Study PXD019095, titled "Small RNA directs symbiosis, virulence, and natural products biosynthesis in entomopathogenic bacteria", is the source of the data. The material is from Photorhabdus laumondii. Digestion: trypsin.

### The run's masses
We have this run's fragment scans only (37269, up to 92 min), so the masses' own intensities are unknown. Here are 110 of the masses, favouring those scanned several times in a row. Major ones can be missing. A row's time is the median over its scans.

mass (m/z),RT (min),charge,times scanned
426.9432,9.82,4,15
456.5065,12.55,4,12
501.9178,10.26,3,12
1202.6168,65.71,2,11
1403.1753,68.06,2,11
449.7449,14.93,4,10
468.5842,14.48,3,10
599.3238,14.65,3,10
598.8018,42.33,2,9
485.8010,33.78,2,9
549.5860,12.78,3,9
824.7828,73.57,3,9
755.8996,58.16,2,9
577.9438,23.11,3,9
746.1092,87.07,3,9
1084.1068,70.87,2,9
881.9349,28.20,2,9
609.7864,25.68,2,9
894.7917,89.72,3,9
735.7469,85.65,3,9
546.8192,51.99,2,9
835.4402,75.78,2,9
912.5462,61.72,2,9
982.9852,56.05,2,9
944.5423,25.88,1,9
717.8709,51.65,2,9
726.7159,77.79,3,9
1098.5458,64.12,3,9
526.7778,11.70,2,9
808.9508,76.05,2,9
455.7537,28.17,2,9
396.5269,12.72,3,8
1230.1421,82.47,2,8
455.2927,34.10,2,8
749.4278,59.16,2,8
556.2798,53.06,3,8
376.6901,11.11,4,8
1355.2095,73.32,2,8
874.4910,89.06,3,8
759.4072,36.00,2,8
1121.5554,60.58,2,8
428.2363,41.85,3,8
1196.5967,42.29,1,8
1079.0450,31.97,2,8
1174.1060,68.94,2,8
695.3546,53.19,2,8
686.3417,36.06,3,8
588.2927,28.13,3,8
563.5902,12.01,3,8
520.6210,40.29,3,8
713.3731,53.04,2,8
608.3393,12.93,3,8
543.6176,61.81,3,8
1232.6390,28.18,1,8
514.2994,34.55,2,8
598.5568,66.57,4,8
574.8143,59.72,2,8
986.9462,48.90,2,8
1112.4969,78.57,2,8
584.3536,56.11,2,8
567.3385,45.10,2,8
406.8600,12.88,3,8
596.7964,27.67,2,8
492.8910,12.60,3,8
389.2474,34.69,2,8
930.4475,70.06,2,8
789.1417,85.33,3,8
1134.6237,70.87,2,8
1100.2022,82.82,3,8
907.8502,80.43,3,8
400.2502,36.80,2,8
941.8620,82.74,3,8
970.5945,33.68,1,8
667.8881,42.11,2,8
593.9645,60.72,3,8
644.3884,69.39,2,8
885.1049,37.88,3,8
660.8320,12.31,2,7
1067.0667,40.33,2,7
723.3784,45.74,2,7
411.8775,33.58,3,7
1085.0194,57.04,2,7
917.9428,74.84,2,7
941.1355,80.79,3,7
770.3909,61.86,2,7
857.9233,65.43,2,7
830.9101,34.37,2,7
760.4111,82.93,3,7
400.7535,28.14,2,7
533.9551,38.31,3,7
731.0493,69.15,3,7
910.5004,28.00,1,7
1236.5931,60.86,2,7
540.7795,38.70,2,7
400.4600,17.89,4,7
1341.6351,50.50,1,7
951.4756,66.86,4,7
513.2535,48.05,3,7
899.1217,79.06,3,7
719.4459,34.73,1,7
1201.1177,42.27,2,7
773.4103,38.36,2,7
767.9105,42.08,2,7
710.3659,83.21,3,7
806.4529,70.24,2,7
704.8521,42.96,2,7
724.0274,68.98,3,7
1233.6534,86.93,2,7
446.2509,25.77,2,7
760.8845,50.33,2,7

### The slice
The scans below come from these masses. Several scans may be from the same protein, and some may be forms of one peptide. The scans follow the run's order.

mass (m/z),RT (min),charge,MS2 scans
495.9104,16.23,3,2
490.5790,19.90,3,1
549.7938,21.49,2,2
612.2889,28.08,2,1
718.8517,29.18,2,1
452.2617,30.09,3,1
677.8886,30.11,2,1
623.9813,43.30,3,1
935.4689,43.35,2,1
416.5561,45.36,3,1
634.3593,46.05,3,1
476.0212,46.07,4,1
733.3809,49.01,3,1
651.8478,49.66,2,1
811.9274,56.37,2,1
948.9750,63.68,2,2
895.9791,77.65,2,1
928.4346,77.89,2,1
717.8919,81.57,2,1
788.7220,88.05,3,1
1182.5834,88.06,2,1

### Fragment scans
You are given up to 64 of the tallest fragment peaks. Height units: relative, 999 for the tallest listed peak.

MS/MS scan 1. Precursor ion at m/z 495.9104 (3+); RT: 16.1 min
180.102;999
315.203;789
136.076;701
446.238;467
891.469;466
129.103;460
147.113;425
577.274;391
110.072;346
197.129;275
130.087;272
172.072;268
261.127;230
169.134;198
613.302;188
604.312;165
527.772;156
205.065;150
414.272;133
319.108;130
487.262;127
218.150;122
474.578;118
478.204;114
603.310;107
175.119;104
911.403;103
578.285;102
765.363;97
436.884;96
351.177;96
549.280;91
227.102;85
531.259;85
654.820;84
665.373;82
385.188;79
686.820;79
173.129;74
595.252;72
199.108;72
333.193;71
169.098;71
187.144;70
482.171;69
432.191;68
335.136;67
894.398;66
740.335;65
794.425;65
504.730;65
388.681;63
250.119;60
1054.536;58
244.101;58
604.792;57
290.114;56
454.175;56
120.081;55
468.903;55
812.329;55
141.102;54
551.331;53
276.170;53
Peak labels: {"y1+ +K": 147.113, "y2+ +A": 218.150, "y3+ +P": 315.203, "y4+ +V": 414.272, "y5+ +H": 551.331, "y5++": 276.170, "y6+ +N": 665.373, "y6++": 333.193, "y7+ +E": 794.425, "y8+ +P": 891.469, "y8++": 446.238, "y9+ +Y": 1054.536, "y9++": 527.772, "y11++ +GN": 613.302, "y12++ +M[Oxidation]": 686.820, "b2+ +LM[Oxidation]": 261.127, "b4+ +GN": 432.191, "b5+ +Y": 595.252, "y1-H2O+": 129.103, "y1-NH3+": 130.087, "y11-NH3++": 604.792, "y12-CH4SO++": 654.820, "b2-CH4SO+": 197.129, "b5-CH4SO+": 531.259, "precursor-CH4SO+++": 474.578, "PA-CO internal": 141.102, "PA internal": 169.098, "GN internal": 172.072, "PE-CO internal": 199.108, "M[Oxidation]G internal": 205.065, "PE internal": 227.102, "M[Oxidation]GN internal": 319.108, "GNY internal": 335.136, "NHV internal": 351.177, "PENH internal": 478.204, "M[Oxidation]GNY internal": 482.171, "PENHV internal": 577.274, "immonium H": 110.072, "immonium Y": 136.076, "PENHV internal iso1": 578.285}
Candidate: LM[Oxidation]GNYPENHVPAK
Est. probability: 99%
Alternative assignments: nothing close
Source protein: Alpha,alpha-phosphotrehalase (treC, A0A6L9JQR8)

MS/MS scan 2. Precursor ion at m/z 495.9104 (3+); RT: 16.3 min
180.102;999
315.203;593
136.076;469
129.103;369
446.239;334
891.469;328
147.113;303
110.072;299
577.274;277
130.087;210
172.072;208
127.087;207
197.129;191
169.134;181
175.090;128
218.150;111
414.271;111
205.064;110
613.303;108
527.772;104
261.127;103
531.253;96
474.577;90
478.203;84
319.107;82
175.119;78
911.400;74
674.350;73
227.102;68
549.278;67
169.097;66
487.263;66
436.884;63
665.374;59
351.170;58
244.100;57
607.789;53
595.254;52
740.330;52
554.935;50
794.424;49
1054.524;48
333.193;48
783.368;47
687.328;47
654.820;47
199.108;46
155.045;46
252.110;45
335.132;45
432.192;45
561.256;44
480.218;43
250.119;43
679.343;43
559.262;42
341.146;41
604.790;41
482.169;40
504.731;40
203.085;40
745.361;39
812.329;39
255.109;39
Same precursor as scan 1 and at about the same time. Shared peaks include scan 1's y6+, y6++, y7+, y8+, y8++, y9+, y9++ and y11++.
Peak labels: {"y1+ +K": 147.113, "y2+ +A": 218.150, "y3+ +P": 315.203, "y4+ +V": 414.271, "y6+ +NH": 665.374, "y6++": 333.193, "y7+ +E": 794.424, "y8+ +P": 891.469, "y8++": 446.239, "y9+ +Y": 1054.524, "y9++": 527.772, "y11++ +GN": 613.303, "b2+ +LM[Oxidation]": 261.127, "b4+ +GN": 432.192, "b5+ +Y": 595.254, "y1-H2O+": 129.103, "y1-NH3+": 130.087, "y11-NH3++": 604.790, "b2-CH4SO+": 197.129, "b5-CH4SO+": 531.253, "precursor-CH4SO+++": 474.577, "PA internal": 169.097, "GN internal": 172.072, "PE-CO internal": 199.108, "M[Oxidation]G internal": 205.064, "PE internal": 227.102, "NH internal": 252.110, "M[Oxidation]GN internal": 319.107, "GNY internal": 335.132, "PEN internal": 341.146, "PENH internal": 478.203, "ENHV internal": 480.218, "M[Oxidation]GNY internal": 482.169, "PENHV internal": 577.274, "immonium H": 110.072, "immonium Y": 136.076}
Candidate: LM[Oxidation]GNYPENHVPAK
Est. probability: 99%
Alternative assignments: nothing close
Source protein: Alpha,alpha-phosphotrehalase (treC, A0A6L9JQR8)

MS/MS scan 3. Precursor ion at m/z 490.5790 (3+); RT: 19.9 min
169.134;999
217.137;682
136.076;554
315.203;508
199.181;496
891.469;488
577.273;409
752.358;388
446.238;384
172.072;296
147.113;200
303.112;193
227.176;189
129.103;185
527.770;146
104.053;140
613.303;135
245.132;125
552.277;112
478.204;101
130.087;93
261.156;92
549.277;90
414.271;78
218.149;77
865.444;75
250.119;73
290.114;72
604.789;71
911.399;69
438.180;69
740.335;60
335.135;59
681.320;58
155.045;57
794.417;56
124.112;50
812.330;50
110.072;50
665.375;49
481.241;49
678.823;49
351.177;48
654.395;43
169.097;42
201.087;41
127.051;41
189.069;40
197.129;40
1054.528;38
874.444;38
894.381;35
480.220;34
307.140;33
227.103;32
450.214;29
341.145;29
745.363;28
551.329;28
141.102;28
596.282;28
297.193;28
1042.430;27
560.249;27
Compared with scan 1, this peptide measures about 15.99 Da lighter. Recurring here: scan 1's y5+, y6+, y7+, y8+, y8++, y9+, y9++ and y11++. Shifted by that mass, divided by the ion's charge: that scan's b2+ to 245.132, y12++ to 678.823.
Peak labels: {"y1+ +K": 147.113, "y2+ +A": 218.149, "y3+ +P": 315.203, "y4+ +V": 414.271, "y5+ +H": 551.329, "y6+ +N": 665.375, "y7+ +E": 794.417, "y8+ +P": 891.469, "y8++": 446.238, "y9+ +Y": 1054.528, "y9++": 527.770, "y11++ +GN": 613.303, "y12++ +M": 678.823, "b2+ +LM": 245.132, "y1-H2O+": 129.103, "y1-NH3+": 130.087, "y3-H2O+": 297.193, "y8-NH3+": 874.444, "y11-NH3++": 604.789, "a2+": 217.137, "PA-CO internal": 141.102, "PA internal": 169.097, "VP-CO internal": 169.134, "GN internal": 172.072, "MG internal": 189.069, "VP internal": 197.129, "PE internal": 227.103, "MGN internal": 303.112, "GNY internal": 335.135, "PEN internal": 341.145, "NHV internal": 351.177, "PENH internal": 478.204, "ENHV internal": 480.220, "PENHV internal": 577.273, "immonium M": 104.053, "immonium H": 110.072, "immonium Y": 136.076}
Candidate: LMGNYPENHVPAK
Est. probability: 99%
Alternative assignments: nothing close
Source protein: Alpha,alpha-phosphotrehalase (treC, A0A6L9JQR8)

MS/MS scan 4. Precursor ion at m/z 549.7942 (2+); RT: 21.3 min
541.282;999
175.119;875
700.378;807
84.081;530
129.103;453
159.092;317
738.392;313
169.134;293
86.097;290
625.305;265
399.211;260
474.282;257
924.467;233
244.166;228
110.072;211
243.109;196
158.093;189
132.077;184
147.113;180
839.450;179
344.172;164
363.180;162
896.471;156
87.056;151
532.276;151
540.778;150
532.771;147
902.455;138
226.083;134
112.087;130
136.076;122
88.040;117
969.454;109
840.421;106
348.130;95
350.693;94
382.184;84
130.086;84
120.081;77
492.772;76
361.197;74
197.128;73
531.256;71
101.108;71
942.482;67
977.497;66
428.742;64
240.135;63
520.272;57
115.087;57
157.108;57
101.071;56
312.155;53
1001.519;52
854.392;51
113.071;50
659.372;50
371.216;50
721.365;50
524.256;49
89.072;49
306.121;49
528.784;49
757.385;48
Peak labels: {"y1+ +R": 175.119, "y2+ +W": 361.197, "y3+ +L": 474.282, "y5+ +PE": 700.378, "y5++": 350.693, "y6++ +R": 428.742, "y7++ +Q": 492.772, "b2+ +NQ": 243.109, "b3+ +R": 399.211, "b5+ +PE": 625.305, "b6+ +L": 738.392, "b7+ +W": 924.467, "y1-H2O+": 157.108, "y1-NH3+": 158.093, "y2-NH3+": 344.172, "y6-NH3+": 839.450, "b2-NH3+": 226.083, "b3-NH3+": 382.184, "b6-NH3+": 721.365, "a1+": 87.056, "a3+": 371.216, "a7+": 896.471, "precursor-NH3++": 541.282, "immonium L/I": 86.097, "immonium Q": 101.071, "immonium R-NH3": 112.087, "immonium W": 159.092}
Candidate: NQRPELWR
Est. probability: 99%
Alternative assignments: nothing close
Source protein: Sulfate adenylyltransferase subunit 2 (cysD, Q7N8L1)

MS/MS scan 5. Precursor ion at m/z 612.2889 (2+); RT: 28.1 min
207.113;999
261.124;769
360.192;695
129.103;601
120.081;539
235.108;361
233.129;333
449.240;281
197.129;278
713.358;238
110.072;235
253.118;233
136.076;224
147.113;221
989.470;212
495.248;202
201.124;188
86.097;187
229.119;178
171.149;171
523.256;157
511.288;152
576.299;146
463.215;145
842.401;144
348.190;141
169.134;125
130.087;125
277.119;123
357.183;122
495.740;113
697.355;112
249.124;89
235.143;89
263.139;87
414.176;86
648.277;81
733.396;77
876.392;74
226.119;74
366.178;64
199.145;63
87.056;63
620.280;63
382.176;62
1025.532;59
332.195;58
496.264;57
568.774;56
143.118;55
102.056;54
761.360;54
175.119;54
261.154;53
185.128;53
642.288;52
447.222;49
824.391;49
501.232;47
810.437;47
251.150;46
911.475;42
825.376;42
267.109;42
Peak labels: {"y1+ +K": 147.113, "y2+ +N": 261.154, "y3+ +S": 348.190, "y4+ +D": 463.215, "y5+ +L": 576.299, "y6+ +H": 713.358, "y6++": 357.183, "y7+ +E": 842.401, "y8+ +F": 989.470, "y9++ +F": 568.774, "b2+ +SF": 235.108, "b3+ +F": 382.176, "b5+ +EH": 648.277, "b6+ +L": 761.360, "b7+ +D": 876.392, "y1-H2O+": 129.103, "y1-NH3+": 130.087, "y7-H2O+": 824.391, "y7-NH3+": 825.376, "a2+": 207.113, "a5+": 620.280, "LD-CO internal": 201.124, "LD internal": 229.119, "FE-CO internal": 249.124, "HL internal": 251.150, "EH internal": 267.109, "FE internal": 277.119, "HLD internal": 366.178, "FEH internal": 414.176, "immonium L/I": 86.097, "immonium N": 87.056, "immonium E": 102.056, "immonium H": 110.072, "immonium F": 120.081}
Candidate: SFFEHLDSNK
Est. probability: 99%
Alternative assignments: nothing close
Source protein: Methyltransferase (GPY51_16745, A0A6L9JQS9)

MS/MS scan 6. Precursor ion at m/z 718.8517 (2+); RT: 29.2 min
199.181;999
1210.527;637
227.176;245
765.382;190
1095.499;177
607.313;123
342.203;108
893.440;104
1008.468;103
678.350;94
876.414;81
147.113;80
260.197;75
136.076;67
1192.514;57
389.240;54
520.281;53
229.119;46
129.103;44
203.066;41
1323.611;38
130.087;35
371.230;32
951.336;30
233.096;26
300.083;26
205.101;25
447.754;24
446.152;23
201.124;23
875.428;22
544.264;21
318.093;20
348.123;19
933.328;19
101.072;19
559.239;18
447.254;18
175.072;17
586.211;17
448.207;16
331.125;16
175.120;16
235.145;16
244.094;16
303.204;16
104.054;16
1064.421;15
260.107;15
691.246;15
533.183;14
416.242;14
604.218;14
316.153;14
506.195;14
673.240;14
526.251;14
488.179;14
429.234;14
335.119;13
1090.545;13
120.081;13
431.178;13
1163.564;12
Peak labels: {"y1+ +K": 147.113, "y2+ +L": 260.197, "y3+ +E": 389.240, "y4+ +M": 520.281, "y5+ +S": 607.313, "y6+ +A": 678.350, "y7+ +S": 765.382, "y8+ +Q": 893.440, "y9+ +D": 1008.468, "y10+ +S": 1095.499, "y11+ +D": 1210.527, "y12+ +I": 1323.611, "b2+ +LI": 227.176, "b3+ +D": 342.203, "b4+ +S": 429.234, "b5+ +D": 544.264, "y1-H2O+": 129.103, "y1-NH3+": 130.087, "y3-H2O+": 371.230, "y8-H2O+": 875.428, "y8-NH3+": 876.414, "y11-H2O+": 1192.514, "b5-H2O+": 526.251, "a2+": 199.181, "DS-CO internal": 175.072, "ID-CO internal": 201.124, "DS internal": 203.066, "ID internal": 229.119, "DQ internal": 244.094, "DSD-H2O internal": 300.083, "IDS internal": 316.153, "DSD internal": 318.093, "SDQ internal": 331.125, "SME internal": 348.123, "IDSD internal": 431.178, "DSDQ internal": 446.152, "immonium Q": 101.072, "immonium M": 104.054}
Candidate: LIDSDQSASMELK
Est. probability: 99%
Alternative assignments: nothing close
Source protein: Sulfate adenylyltransferase subunit 2 (cysD, Q7N8L1)

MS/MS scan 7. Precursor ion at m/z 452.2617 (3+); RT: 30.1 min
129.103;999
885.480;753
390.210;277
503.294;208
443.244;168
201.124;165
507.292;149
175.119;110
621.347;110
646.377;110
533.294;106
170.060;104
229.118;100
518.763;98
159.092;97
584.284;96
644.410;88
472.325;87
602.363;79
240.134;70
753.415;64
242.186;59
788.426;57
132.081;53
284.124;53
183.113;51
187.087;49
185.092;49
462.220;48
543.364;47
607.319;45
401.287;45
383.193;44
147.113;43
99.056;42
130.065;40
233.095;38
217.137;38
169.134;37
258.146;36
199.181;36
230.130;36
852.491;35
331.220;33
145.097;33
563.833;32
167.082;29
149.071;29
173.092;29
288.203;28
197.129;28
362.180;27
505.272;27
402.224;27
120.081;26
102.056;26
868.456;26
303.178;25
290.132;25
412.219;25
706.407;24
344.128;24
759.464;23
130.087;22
Peak labels: {"y1+ +R": 175.119, "y2+ +Q": 303.178, "y3+ +S": 390.210, "y4+ +I": 503.294, "y5+ +V": 602.363, "y7+ +GE": 788.426, "y8+ +P": 885.480, "y8++": 443.244, "y9++ +K": 507.292, "y10++ +L": 563.833, "y11++ +D": 621.347, "b2+ +ID": 229.118, "b7+": 753.415, "b8+ +V": 852.491, "y8-NH3+": 868.456, "a2+": 201.124, "LK internal": 242.186, "PGE internal": 284.124, "PGEV internal": 383.193, "KPGE internal": 412.219, "immonium E": 102.056}
Candidate: IDLKPGEVISQR
Est. probability: 99%
Alternative assignments: nothing close
Source protein: Sulfate adenylyltransferase subunit 2 (cysD, Q7N8L1)

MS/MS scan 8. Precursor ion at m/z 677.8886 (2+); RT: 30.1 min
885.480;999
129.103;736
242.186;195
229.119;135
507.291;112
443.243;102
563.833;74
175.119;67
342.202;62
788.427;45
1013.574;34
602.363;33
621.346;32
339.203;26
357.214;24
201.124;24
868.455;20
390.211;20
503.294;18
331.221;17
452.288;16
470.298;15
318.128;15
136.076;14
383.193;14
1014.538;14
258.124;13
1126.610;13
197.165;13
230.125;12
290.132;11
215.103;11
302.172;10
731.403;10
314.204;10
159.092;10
The same neutral mass as scan 7, at another charge and at about the same time. Recurring here: that scan's y4+, y5+, y7+, y8+, y8++, y9++, y10++ and y11++.
Peak labels: {"y1+ +R": 175.119, "y3+ +SQ": 390.211, "y4+ +I": 503.294, "y5+ +V": 602.363, "y6+ +E": 731.403, "y7+ +G": 788.427, "y8+ +P": 885.480, "y8++": 443.243, "y9+ +K": 1013.574, "y9++": 507.291, "y10++ +L": 563.833, "y11++ +D": 621.346, "b2+ +ID": 229.119, "b3+ +L": 342.202, "b4+ +K": 470.298, "y8-NH3+": 868.455, "b4-H2O+": 452.288, "a2+": 201.124, "a3+": 314.204, "LK internal": 242.186, "DLK internal": 357.214, "PGEV internal": 383.193, "b2+ iso1": 230.125}
Candidate: IDLKPGEVISQR
Est. probability: 99%
Alternative assignments: nothing close
Source protein: Sulfate adenylyltransferase subunit 2 (cysD, Q7N8L1)

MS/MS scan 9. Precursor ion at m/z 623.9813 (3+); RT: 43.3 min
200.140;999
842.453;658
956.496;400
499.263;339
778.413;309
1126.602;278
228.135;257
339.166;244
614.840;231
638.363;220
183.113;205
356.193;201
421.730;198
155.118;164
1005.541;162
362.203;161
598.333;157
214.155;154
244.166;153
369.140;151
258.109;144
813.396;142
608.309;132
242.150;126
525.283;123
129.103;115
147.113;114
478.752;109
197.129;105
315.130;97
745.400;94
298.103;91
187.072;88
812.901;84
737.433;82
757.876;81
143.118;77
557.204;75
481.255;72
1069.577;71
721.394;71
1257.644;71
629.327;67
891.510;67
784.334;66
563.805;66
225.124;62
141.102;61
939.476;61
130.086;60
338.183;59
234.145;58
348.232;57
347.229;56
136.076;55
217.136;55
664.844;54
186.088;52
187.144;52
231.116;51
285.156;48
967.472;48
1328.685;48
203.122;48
Peak labels: {"y1+ +K": 147.113, "y4+ +GSA": 362.203, "y5+ +H": 499.263, "y6+ +V": 598.333, "y7+ +F": 745.400, "y8+ +P": 842.453, "y8++": 421.730, "y9+ +N": 956.496, "y9++": 478.752, "y10+ +I": 1069.577, "y11+ +G": 1126.602, "y11++": 563.805, "y12+ +M": 1257.644, "y12++": 629.327, "y13+ +A": 1328.685, "y13++": 664.844, "y15++ +GE": 757.876, "b2+ +NL": 228.135, "b3+ +Q": 356.193, "y1-H2O+": 129.103, "y1-NH3+": 130.086, "y5-H2O+": 481.255, "y9-NH3+": 939.476, "y16-H2O++": 812.901, "y16-NH3++": 813.396, "b3-H2O+": 338.183, "b3-NH3+": 339.166, "b8-NH3+": 784.334, "a2+": 200.140, "QG internal": 186.088, "GE internal": 187.072, "LQ-CO internal": 214.155, "LQ internal": 242.150, "GEA internal": 258.109, "GIN internal": 285.156, "QGE internal": 315.130}
Candidate: NLQGEAMGINPFVHGSAK
Est. probability: 99%
Alternative assignments: nothing close
Source protein: Sulfate adenylyltransferase subunit 2 (cysD, Q7N8L1)

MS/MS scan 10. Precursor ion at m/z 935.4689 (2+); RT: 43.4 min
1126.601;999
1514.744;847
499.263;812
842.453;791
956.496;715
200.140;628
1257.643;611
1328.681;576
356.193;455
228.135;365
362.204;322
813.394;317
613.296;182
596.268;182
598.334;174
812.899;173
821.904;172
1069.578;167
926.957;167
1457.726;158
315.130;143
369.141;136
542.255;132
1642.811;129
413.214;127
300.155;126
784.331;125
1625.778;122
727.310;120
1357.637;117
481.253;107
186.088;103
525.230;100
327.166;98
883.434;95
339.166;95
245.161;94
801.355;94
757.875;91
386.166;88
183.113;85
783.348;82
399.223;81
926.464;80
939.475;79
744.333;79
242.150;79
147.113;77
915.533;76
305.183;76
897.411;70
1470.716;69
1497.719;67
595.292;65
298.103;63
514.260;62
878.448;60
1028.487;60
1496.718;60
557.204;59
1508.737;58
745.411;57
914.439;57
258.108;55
The same neutral mass as scan 9, at another charge and at about the same time. Recurring here: that scan's y6+, y8+, y9+, y10+, y11+, y12+, y13+ and y15++.
Peak labels: {"y1+ +K": 147.113, "y3+ +SA": 305.183, "y4+ +G": 362.204, "y5+ +H": 499.263, "y6+ +V": 598.334, "y8+ +PF": 842.453, "y9+ +N": 956.496, "y10+ +I": 1069.578, "y11+ +G": 1126.601, "y12+ +M": 1257.643, "y13+ +A": 1328.681, "y14+ +E": 1457.726, "y15+ +G": 1514.744, "y15++": 757.875, "y16+ +Q": 1642.811, "y16++": 821.904, "y17++ +L": 878.448, "b2+ +NL": 228.135, "b3+ +Q": 356.193, "b4+ +G": 413.214, "b5+ +E": 542.255, "b6+ +A": 613.296, "b7+ +M": 744.333, "b8+ +G": 801.355, "b9+ +I": 914.439, "b10+ +N": 1028.487, "b14+": 1508.737, "y5-H2O+": 481.253, "y9-NH3+": 939.475, "y15-NH3+": 1497.719, "y16-NH3+": 1625.778, "y16-H2O++": 812.899, "y16-NH3++": 813.394, "b3-NH3+": 339.166, "b5-NH3+": 525.230, "b6-NH3+": 596.268, "b7-NH3+": 727.310, "b8-H2O+": 783.348, "b8-NH3+": 784.331, "b9-NH3+": 897.411, "a2+": 200.140, "a5+": 514.260, "precursor-H2O++": 926.464, "precursor-NH3++": 926.957, "QG internal": 186.088, "LQ internal": 242.150, "GEA internal": 258.108, "QGE internal": 315.130, "QGEA internal": 386.166}
Candidate: NLQGEAMGINPFVHGSAK
Est. probability: 99%
Alternative assignments: nothing close
Source protein: Sulfate adenylyltransferase subunit 2 (cysD, Q7N8L1)

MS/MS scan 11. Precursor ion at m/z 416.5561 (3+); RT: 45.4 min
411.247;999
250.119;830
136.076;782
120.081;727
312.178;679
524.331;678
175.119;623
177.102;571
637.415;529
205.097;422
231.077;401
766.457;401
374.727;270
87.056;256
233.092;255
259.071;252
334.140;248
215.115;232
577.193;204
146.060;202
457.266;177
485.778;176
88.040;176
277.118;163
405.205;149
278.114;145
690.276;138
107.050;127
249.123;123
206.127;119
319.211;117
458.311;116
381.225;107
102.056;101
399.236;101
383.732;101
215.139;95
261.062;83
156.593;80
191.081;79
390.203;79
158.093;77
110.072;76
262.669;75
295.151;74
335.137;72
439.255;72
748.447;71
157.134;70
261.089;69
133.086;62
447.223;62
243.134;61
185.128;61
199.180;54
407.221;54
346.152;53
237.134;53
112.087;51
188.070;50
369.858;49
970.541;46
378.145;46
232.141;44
Peak labels: {"y1+ +R": 175.119, "y2+ +H": 312.178, "y2++": 156.593, "y3+ +V": 411.247, "y3++": 206.127, "y4+ +L": 524.331, "y4++": 262.669, "y5+ +L": 637.415, "y5++": 319.211, "y6+ +E": 766.457, "y6++": 383.732, "y7++ +F": 457.266, "y8+ +G": 970.541, "y8++": 485.778, "b2+ +NY": 278.114, "b3+ +G": 335.137, "y1-NH3+": 158.093, "y2-NH3+": 295.151, "y6-H2O+": 748.447, "y6-H2O++": 374.727, "b2-NH3+": 261.089, "a1+": 87.056, "a2+": 250.119, "GF-CO internal": 177.102, "GF internal": 205.097, "EL-CO internal": 215.139, "VH internal": 237.134, "EL internal": 243.134, "FE-CO internal": 249.123, "FE internal": 277.118, "GFE internal": 334.140, "FEL internal": 390.203, "GFEL internal": 447.223, "immonium E": 102.056, "immonium H": 110.072, "immonium R-NH3": 112.087, "immonium F": 120.081, "immonium Y": 136.076}
Candidate: NYGFELLVHR
Est. probability: 99%
Alternative assignments: nothing close
Source protein: Sulfate adenylyltransferase subunit 2 (cysD, Q7N8L1)

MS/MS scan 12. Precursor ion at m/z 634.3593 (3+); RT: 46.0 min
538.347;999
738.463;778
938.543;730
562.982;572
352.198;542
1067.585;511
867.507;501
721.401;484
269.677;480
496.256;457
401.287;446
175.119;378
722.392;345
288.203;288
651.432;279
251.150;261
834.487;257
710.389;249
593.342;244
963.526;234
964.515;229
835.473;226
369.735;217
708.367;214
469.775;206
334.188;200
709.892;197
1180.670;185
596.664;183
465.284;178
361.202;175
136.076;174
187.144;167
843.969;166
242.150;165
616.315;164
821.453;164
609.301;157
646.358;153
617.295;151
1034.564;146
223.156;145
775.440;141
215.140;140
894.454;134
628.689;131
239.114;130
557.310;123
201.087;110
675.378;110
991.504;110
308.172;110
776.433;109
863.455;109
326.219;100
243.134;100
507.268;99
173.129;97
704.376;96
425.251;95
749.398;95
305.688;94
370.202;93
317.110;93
Peak labels: {"y1+ +R": 175.119, "y2+ +I": 288.203, "y3+ +I": 401.287, "y4+ +H": 538.347, "y4++": 269.677, "y5+ +I": 651.432, "y5++": 326.219, "y6+ +S": 738.463, "y6++": 369.735, "y7+ +E": 867.507, "y8+ +A": 938.543, "y8++": 469.775, "y9+ +E": 1067.585, "y10+ +L": 1180.670, "y13++ +LQQ": 775.440, "y14++ +H": 843.969, "y14+++": 562.982, "y15+++ +T": 596.664, "b2+ +LT": 215.140, "b3+ +H": 352.198, "b4+ +L": 465.284, "b5+ +Q": 593.342, "b6+ +Q": 721.401, "b6++": 361.202, "b7+ +L": 834.487, "b8+ +E": 963.526, "b9+ +A": 1034.564, "y7-H2O++": 425.251, "y11-NH3++": 646.358, "y12-H2O++": 709.892, "y12-NH3++": 710.389, "b3-H2O+": 334.188, "b6-NH3+": 704.376, "a2+": 187.144, "precursor-NH3+++": 628.689, "EA internal": 201.087, "HL-CO internal": 223.156, "TH internal": 239.114, "LQ internal": 242.150, "LE internal": 243.134, "HL internal": 251.150, "HLQQ internal": 507.268, "b6+ iso1": 722.392, "b8+ iso1": 964.515}
Candidate: LTHLQQLEAESIHIIR
Est. probability: 99%
Alternative assignments: nothing close
Source protein: Sulfate adenylyltransferase subunit 2 (cysD, Q7N8L1)

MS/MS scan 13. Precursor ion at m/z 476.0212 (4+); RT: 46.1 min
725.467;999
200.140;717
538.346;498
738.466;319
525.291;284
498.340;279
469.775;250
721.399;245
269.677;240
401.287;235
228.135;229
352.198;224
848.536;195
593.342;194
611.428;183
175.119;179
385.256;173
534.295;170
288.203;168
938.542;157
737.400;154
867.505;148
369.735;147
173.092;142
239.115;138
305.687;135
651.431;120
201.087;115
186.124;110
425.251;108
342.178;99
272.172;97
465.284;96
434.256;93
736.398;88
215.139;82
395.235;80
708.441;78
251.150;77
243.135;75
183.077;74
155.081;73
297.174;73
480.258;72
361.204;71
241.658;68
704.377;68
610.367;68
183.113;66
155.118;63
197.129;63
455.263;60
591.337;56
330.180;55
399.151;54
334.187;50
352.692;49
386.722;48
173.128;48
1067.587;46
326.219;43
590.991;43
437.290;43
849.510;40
Same neutral mass as scan 12, at another charge and at about the same time. Shared peaks include that scan's y5+, y5++, y6+, y6++, y7+, y8+, y8++ and y9+.
Peak labels: {"y1+ +R": 175.119, "y2+ +I": 288.203, "y3+ +I": 401.287, "y4+ +H": 538.346, "y4++": 269.677, "y5+ +I": 651.431, "y5++": 326.219, "y6+ +S": 738.466, "y6++": 369.735, "y7+ +E": 867.505, "y7++": 434.256, "y8+ +A": 938.542, "y8++": 469.775, "y9+ +E": 1067.587, "y9++": 534.295, "b2+ +LT": 215.139, "b3+ +H": 352.198, "b4+ +L": 465.284, "b5+ +Q": 593.342, "b5++": 297.174, "b6+ +Q": 721.399, "b6++": 361.204, "y7-H2O++": 425.251, "y9-H2O++": 525.291, "b2-H2O+": 197.129, "b3-H2O+": 334.187, "b6-NH3+": 704.377, "b6-NH3++": 352.692, "a4+": 437.290, "EA-CO internal": 173.092, "EA-H2O internal": 183.077, "EA internal": 201.087, "TH internal": 239.115, "LE internal": 243.135, "HL internal": 251.150, "THLQ internal": 480.258}
Candidate: LTHLQQLEAESIHIIR
Est. probability: 99%
Alternative assignments: nothing close
Source protein: Sulfate adenylyltransferase subunit 2 (cysD, Q7N8L1)

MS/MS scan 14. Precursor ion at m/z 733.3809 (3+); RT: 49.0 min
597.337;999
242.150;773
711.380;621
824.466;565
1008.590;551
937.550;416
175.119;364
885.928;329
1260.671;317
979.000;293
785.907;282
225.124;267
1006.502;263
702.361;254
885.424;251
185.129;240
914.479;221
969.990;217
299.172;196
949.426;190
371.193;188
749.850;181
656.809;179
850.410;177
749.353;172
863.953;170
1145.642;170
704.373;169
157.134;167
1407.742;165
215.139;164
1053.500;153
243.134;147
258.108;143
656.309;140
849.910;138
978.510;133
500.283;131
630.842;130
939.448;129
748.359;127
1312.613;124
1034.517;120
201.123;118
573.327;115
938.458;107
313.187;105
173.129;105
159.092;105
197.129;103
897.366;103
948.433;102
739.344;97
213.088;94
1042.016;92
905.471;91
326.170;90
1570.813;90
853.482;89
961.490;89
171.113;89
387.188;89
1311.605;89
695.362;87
Peak labels: none made
Candidate: none found
Some peaks fit a peptide that may have been co-isolated: IQETGVYFNHAIINPPIDR, charge 3, m/z 733.05; its peaks: y1+ 175.119, b2+ 242.150, b3+ 371.193, y4+ 500.283, y5+ 597.337, y6+ 711.380, y7+ 824.466, y8+ 937.550, b8+ 938.458, y9+ 1008.590, y10+ 1145.642

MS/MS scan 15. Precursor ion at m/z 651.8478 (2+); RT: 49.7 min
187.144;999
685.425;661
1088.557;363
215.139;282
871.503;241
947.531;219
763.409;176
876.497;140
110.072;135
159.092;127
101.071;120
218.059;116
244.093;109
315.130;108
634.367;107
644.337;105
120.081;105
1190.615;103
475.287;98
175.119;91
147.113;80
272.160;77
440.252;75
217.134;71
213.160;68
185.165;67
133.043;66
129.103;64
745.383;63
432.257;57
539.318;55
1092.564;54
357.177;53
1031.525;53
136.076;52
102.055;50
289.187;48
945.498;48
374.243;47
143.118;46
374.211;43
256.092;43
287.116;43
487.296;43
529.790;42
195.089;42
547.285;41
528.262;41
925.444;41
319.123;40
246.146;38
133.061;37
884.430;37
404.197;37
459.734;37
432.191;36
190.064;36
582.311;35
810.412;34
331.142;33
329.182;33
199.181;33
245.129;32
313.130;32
Peak labels: {"y1+ +K": 147.113, "y4+ +GAV": 374.243, "y5+ +T": 475.287, "y7+ +PL": 685.425, "y8+ +W": 871.503, "y9+ +C[Carbamidomethyl]": 1031.525, "y10+ +G": 1088.557, "b2+ +TL": 215.139, "b3+ +G": 272.160, "b4+ +C[Carbamidomethyl]": 432.191, "y1-H2O+": 129.103, "a2+": 187.144, "a4+": 404.197, "GC[Carbamidomethyl]-CO internal": 190.064, "GC[Carbamidomethyl] internal": 218.059, "TGAV internal": 329.182, "LGC[Carbamidomethyl] internal": 331.142, "PLTGA internal": 440.252, "PLTGAV internal": 539.318, "immonium C(cam)": 133.043, "immonium W": 159.092}
Candidate: TLGC[Carbamidomethyl]WPLTGAVK
Est. probability: 99%
Alternative assignments: nothing close
Source protein: Sulfate adenylyltransferase subunit 2 (cysD, Q7N8L1)

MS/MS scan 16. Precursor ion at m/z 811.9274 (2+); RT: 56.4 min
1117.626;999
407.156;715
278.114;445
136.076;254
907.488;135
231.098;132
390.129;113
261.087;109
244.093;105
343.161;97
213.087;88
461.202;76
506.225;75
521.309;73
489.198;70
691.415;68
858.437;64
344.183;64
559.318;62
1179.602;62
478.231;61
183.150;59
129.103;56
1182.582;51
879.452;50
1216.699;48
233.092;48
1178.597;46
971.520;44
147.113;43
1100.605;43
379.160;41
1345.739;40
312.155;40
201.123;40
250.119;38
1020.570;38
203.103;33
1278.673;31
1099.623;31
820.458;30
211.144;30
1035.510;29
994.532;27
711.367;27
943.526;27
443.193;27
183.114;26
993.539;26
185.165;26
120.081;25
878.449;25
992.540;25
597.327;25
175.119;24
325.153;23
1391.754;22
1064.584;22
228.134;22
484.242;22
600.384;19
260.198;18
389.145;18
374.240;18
Peak labels: {"y1+ +K": 147.113, "y2+ +I": 260.198, "y4+ +NF": 521.309, "y6+ +GI": 691.415, "y7+ +E": 820.458, "y8+ +S": 907.488, "y9+ +I": 1020.570, "y10+ +P": 1117.626, "y10++": 559.318, "y11+ +V": 1216.699, "y12+ +E": 1345.739, "b2+ +YN": 278.114, "b3+ +E": 407.156, "b4+ +V": 506.225, "y1-H2O+": 129.103, "y10-H2O+": 1099.623, "y10-NH3+": 1100.605, "b2-NH3+": 261.087, "b3-H2O+": 389.145, "b3-NH3+": 390.129, "b4-NH3+": 489.198, "a2+": 250.119, "a3+": 379.160, "a4+": 478.231, "IS-H2O internal": 183.114, "PI-CO internal": 183.150, "IS internal": 201.123, "PI internal": 211.144, "IN internal": 228.134, "NE internal": 244.093, "NEV-H2O internal": 325.153, "NEV internal": 343.161, "PISEG internal": 484.242, "PISEGI internal": 597.327, "immonium F": 120.081, "immonium Y": 136.076}
Candidate: YNEVPISEGINFIK
Est. probability: 99%
Alternative assignments: nothing close
Source protein: Methyltransferase (GPY51_16745, A0A6L9JQS9)

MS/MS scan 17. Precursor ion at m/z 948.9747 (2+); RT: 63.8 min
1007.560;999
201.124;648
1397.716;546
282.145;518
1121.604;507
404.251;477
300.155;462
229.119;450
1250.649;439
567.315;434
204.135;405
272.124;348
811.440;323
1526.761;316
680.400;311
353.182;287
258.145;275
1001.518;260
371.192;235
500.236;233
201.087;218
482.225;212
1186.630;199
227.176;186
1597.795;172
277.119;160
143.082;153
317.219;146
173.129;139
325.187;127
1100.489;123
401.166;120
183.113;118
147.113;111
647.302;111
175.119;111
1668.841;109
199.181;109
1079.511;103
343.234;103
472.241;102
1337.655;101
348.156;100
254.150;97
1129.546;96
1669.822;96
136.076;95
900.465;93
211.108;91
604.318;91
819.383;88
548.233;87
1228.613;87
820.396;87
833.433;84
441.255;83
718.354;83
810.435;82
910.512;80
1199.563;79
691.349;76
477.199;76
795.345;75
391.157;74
Peak labels: {"y1+ +K": 147.113, "y2+ +G": 204.135, "y3+ +I": 317.219, "y4+ +S": 404.251, "y5+ +Y": 567.315, "y6+ +L": 680.400, "y7+ +M": 811.440, "y8+ +V": 910.512, "y9+ +P": 1007.560, "y10+ +N": 1121.604, "y11+ +E": 1250.649, "y12+ +F": 1397.716, "y13+ +E": 1526.761, "y14+ +A": 1597.795, "y15+ +A": 1668.841, "b2+ +EV": 229.119, "b3+ +A": 300.155, "b4+ +A": 371.192, "b5+ +E": 500.236, "b6+ +F": 647.302, "b2-H2O+": 211.108, "b3-H2O+": 282.145, "b4-H2O+": 353.182, "b5-H2O+": 482.225, "a2+": 201.124, "a5+": 472.241, "AA internal": 143.082, "AE internal": 201.087, "SIG internal": 258.145, "AAE internal": 272.124, "EF internal": 277.119, "AEF internal": 348.156, "FEN internal": 391.157, "PVML internal": 441.255, "AEFE internal": 477.199, "PVMLY internal": 604.318, "PVMLYS internal": 691.349, "immonium Y": 136.076, "y15+ iso1": 1669.822}
Candidate: EVAAEFENPVMLYSIGK
Est. probability: 99%
Alternative assignments: nothing close
Source protein: Sulfate adenylyltransferase subunit 2 (cysD, Q7N8L1)

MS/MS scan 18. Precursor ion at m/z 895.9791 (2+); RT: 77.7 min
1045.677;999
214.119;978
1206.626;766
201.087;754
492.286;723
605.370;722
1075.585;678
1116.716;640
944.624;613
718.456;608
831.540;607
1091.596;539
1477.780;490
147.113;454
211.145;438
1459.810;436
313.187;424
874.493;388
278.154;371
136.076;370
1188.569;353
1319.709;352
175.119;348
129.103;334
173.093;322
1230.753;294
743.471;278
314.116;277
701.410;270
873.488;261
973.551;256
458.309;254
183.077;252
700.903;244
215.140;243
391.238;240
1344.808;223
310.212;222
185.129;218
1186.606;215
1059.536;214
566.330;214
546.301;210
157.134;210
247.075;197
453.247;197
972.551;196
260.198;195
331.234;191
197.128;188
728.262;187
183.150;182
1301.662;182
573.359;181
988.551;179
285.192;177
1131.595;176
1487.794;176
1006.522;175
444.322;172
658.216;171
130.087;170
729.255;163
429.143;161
Peak labels: {"y1+ +K": 147.113, "y2+ +M": 278.154, "y3+ +L": 391.238, "y4+ +T": 492.286, "y5+ +I": 605.370, "y6+ +I": 718.456, "y7+ +L": 831.540, "y8+ +L": 944.624, "y9+ +T": 1045.677, "y10+ +A": 1116.716, "y11+ +N": 1230.753, "y13+ +DN": 1459.810, "b2+ +EA": 201.087, "y1-H2O+": 129.103, "y1-NH3+": 130.087, "b2-H2O+": 183.077, "b3-H2O+": 314.116, "b4-H2O+": 429.143, "b6-NH3+": 658.216, "b7-H2O+": 728.262, "b7-NH3+": 729.255, "a2+": 173.093, "TL-H2O internal": 197.128, "TL internal": 215.140, "MD internal": 247.075}
Candidate: EAMDNNATLLIITLMK
Est. probability: 90%
Alternative assignments: nothing close
Source protein: Methyltransferase (GPY51_16745, A0A6L9JQS9)

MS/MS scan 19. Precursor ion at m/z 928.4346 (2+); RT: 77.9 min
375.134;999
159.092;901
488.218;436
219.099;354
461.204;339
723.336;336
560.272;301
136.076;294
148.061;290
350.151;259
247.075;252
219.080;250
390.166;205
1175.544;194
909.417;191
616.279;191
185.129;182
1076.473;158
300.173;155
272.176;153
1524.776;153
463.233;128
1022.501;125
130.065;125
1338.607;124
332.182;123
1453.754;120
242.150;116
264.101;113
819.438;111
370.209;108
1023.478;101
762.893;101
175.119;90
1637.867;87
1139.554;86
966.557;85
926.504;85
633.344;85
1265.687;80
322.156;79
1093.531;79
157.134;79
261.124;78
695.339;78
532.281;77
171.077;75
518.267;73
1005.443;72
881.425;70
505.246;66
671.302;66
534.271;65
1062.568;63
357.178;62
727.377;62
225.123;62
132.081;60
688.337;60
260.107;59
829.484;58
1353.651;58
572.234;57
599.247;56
Peak labels: {"y1+ +E": 148.061, "y2+ +A": 219.099, "y3+ +L": 332.182, "y4+ +W": 518.267, "b2+ +DM": 247.075, "b3+ +Q": 375.134, "b4+ +L": 488.218, "b5+ +Q": 616.279, "b8+ +PYE": 1005.443, "b9+ +A": 1076.473, "b10+ +V": 1175.544, "b11+ +Y": 1338.607, "b5-NH3+": 599.247, "a2+": 219.080, "LA-CO internal": 157.134, "LA internal": 185.129, "QL internal": 242.150, "MQ internal": 260.107, "PY internal": 261.124, "WL-CO internal": 272.176, "WL internal": 300.173, "YW-CO internal": 322.156, "YW internal": 350.151, "QLQ internal": 370.209, "PYE internal": 390.166, "PYEA internal": 461.204, "YWL internal": 463.233, "YWLA internal": 534.271, "PYEAV internal": 560.272, "PYEAVY internal": 723.336, "immonium Y": 136.076, "immonium W": 159.092}
Candidate: DMQLQPYEAVYWLAE
Est. probability: 99%
Alternative assignments: nothing close
Source protein: Alpha,alpha-phosphotrehalase (treC, A0A6L9JQR8)
Probably mixed in: VSTDEESGQTIIAGMGELHLDVLVDR, charge 3, m/z 928.80; its peaks: y1+ 175.119, y7+ 829.484, y11+ 1265.687, y13+ 1453.754, y14+ 1524.776, y15+ 1637.867

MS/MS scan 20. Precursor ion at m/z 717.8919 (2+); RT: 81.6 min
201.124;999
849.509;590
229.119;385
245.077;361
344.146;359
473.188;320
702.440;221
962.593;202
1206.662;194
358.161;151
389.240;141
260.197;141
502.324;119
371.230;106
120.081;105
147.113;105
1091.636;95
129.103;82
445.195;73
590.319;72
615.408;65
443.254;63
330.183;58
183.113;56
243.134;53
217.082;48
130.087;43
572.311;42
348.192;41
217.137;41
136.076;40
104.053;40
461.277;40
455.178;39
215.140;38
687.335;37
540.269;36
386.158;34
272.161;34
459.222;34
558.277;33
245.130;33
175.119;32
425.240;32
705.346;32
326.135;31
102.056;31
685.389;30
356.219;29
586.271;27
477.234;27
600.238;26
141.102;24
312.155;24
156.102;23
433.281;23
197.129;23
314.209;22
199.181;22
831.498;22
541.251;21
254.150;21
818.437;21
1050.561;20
Peak labels: {"y1+ +K": 147.113, "y2+ +L": 260.197, "y3+ +E": 389.240, "y4+ +I": 502.324, "y5+ +L": 615.408, "y6+ +S": 702.440, "y7+ +F": 849.509, "y8+ +I": 962.593, "y9+ +E": 1091.636, "y10+ +D": 1206.662, "b2+ +DL": 229.119, "b3+ +D": 344.146, "b4+ +E": 473.188, "b5+ +I": 586.271, "y1-H2O+": 129.103, "y1-NH3+": 130.087, "y3-H2O+": 371.230, "y7-H2O+": 831.498, "b3-H2O+": 326.135, "b4-H2O+": 455.178, "a2+": 201.124, "a4+": 445.195, "a5+": 558.277, "EI-CO internal": 215.140, "DE-CO internal": 217.082, "EI internal": 243.134, "DE internal": 245.077, "SLI internal": 314.209, "IFS-H2O internal": 330.183, "IFS internal": 348.192, "LIE internal": 356.219, "LDE internal": 358.161, "SLIE internal": 443.254, "IFSL internal": 461.277, "EIFS internal": 477.234, "immonium E": 102.056, "immonium F": 120.081}
Candidate: DLDEIFSLIELK
Est. probability: 99%
Alternative assignments: nothing close
Source protein: Methyltransferase (GPY51_16745, A0A6L9JQS9)

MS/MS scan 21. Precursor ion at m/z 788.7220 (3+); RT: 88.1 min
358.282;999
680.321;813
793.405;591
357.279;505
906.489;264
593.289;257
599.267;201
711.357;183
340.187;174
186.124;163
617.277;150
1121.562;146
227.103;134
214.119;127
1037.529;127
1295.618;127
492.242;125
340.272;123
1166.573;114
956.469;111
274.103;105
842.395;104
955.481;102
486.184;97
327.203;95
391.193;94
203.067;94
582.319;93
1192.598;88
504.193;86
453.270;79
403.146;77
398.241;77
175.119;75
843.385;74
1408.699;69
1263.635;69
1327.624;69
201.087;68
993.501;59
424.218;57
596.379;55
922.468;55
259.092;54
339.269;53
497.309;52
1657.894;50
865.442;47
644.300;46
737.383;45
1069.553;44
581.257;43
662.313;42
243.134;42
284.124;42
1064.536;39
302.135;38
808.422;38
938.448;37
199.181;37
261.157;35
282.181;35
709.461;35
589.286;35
Peak labels: {"y1+ +R": 175.119, "y3+ +SE": 391.193, "y4+ +T": 492.242, "y5+ +T": 593.289, "y6+ +S": 680.321, "y7+ +I": 793.405, "y8+ +L": 906.489, "y9+ +M": 1037.529, "y10+ +E": 1166.573, "y11+ +E": 1295.618, "y12+ +I": 1408.699, "b2+ +SD": 203.067, "b3+ +A": 274.103, "b4+ +E": 403.146, "b5+ +T": 504.193, "b6+ +L": 617.277, "b12+": 1327.624, "y6-H2O+": 662.313, "y15-H2O++": 865.442, "y16-NH3++": 922.468, "b5-H2O+": 486.184, "b6-H2O+": 599.267, "b9-H2O+": 938.448, "a6+": 589.286, "AE internal": 201.087, "PE internal": 227.103, "EI internal": 243.134, "EE internal": 259.092, "AET-H2O internal": 284.124, "AET internal": 302.135, "LPE internal": 340.187, "LPEI internal": 453.270, "PEIIE internal": 582.319, "PEIIEE internal": 711.357}
Candidate: SDAETLPEIIEEMLISTTSER
Est. probability: 99%
Alternative assignments: nothing close
Source protein: Sulfate adenylyltransferase subunit 2 (cysD, Q7N8L1)

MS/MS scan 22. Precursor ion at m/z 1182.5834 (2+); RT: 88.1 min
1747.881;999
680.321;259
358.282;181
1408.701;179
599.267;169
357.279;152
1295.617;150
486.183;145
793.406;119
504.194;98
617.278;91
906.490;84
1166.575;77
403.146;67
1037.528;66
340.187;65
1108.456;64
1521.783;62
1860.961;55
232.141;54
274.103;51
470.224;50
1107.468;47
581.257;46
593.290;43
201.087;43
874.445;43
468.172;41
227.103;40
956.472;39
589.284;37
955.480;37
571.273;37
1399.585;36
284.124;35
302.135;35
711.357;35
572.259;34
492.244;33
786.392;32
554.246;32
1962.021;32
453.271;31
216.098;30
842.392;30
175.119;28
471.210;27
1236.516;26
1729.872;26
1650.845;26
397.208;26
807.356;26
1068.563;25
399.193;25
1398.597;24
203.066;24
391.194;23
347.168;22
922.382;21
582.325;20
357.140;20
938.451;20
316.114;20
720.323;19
Same neutral mass as scan 21, at another charge and at about the same time. The peaks in common include scan 21's y5+, y6+, y7+, y8+, y9+, y10+, y11+ and y12+.
Peak labels: {"y1+ +R": 175.119, "y3+ +SE": 391.194, "y4+ +T": 492.244, "y5+ +T": 593.290, "y6+ +S": 680.321, "y7+ +I": 793.406, "y8+ +L": 906.490, "y9+ +M": 1037.528, "y10+ +E": 1166.575, "y11+ +E": 1295.617, "y12+ +I": 1408.701, "y13+ +I": 1521.783, "y15+ +PE": 1747.881, "y15++": 874.445, "y16+ +L": 1860.961, "y17+ +T": 1962.021, "b2+ +SD": 203.066, "b3+ +A": 274.103, "b4+ +E": 403.146, "b5+ +T": 504.194, "b6+ +L": 617.278, "y15-H2O+": 1729.872, "b5-H2O+": 486.183, "b6-H2O+": 599.267, "b9-H2O+": 938.451, "a6+": 589.284, "AE internal": 201.087, "PE internal": 227.103, "AET-H2O internal": 284.124, "AET internal": 302.135, "DAE internal": 316.114, "LPE internal": 340.187, "LPEI internal": 453.271, "PEIIEE internal": 711.357}
Candidate: SDAETLPEIIEEMLISTTSER
Est. probability: 99%
Alternative assignments: nothing close
Source protein: Sulfate adenylyltransferase subunit 2 (cysD, Q7N8L1)

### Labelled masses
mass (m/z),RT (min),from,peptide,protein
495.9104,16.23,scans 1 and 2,LM[Oxidation]GNYPENHVPAK,treC
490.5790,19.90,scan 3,LMGNYPENHVPAK,treC
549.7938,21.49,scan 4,NQRPELWR,cysD
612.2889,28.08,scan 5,SFFEHLDSNK,Methyltransferase (A0A6L9JQS9)
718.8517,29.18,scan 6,LIDSDQSASMELK,cysD
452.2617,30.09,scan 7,IDLKPGEVISQR,cysD
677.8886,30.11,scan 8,IDLKPGEVISQR,cysD
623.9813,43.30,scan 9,NLQGEAMGINPFVHGSAK,cysD
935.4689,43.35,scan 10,NLQGEAMGINPFVHGSAK,cysD
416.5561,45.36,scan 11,NYGFELLVHR,cysD
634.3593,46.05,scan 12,LTHLQQLEAESIHIIR,cysD
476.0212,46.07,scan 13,LTHLQQLEAESIHIIR,cysD
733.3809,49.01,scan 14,no label,-
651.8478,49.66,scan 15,TLGC[Carbamidomethyl]WPLTGAVK,cysD
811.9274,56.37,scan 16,YNEVPISEGINFIK,Methyltransferase (A0A6L9JQS9)
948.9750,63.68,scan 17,EVAAEFENPVMLYSIGK,cysD
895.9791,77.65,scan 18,EAMDNNATLLIITLMK,Methyltransferase (A0A6L9JQS9)
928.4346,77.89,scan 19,DMQLQPYEAVYWLAE,treC
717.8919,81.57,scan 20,DLDEIFSLIELK,Methyltransferase (A0A6L9JQS9)
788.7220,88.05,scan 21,SDAETLPEIIEEMLISTTSER,cysD
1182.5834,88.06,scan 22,SDAETLPEIIEEMLISTTSER,cysD

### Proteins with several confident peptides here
- Scans 1, 2, 3 and 19: 2 peptides of Alpha,alpha-phosphotrehalase (treC, A0A6L9JQR8). These scans cover residues 526-553 of its 553 residues.
- Scans 4, 6, 7, 8, 9, 10, 11, 12, 13, 15, 17, 21 and 22: 9 peptides of Sulfate adenylyltransferase subunit 2 (cysD, Q7N8L1). These scans cover residues 6-38, 82-109, 162-169, 231-242, 248-280 and 284-296 of its 302 residues.
- Scans 5, 16, 18 and 20: 4 peptides of Methyltransferase (GPY51_16745, A0A6L9JQS9). These scans cover residues 124-133, 195-208, 245-260 and 304-315 of its 317 residues.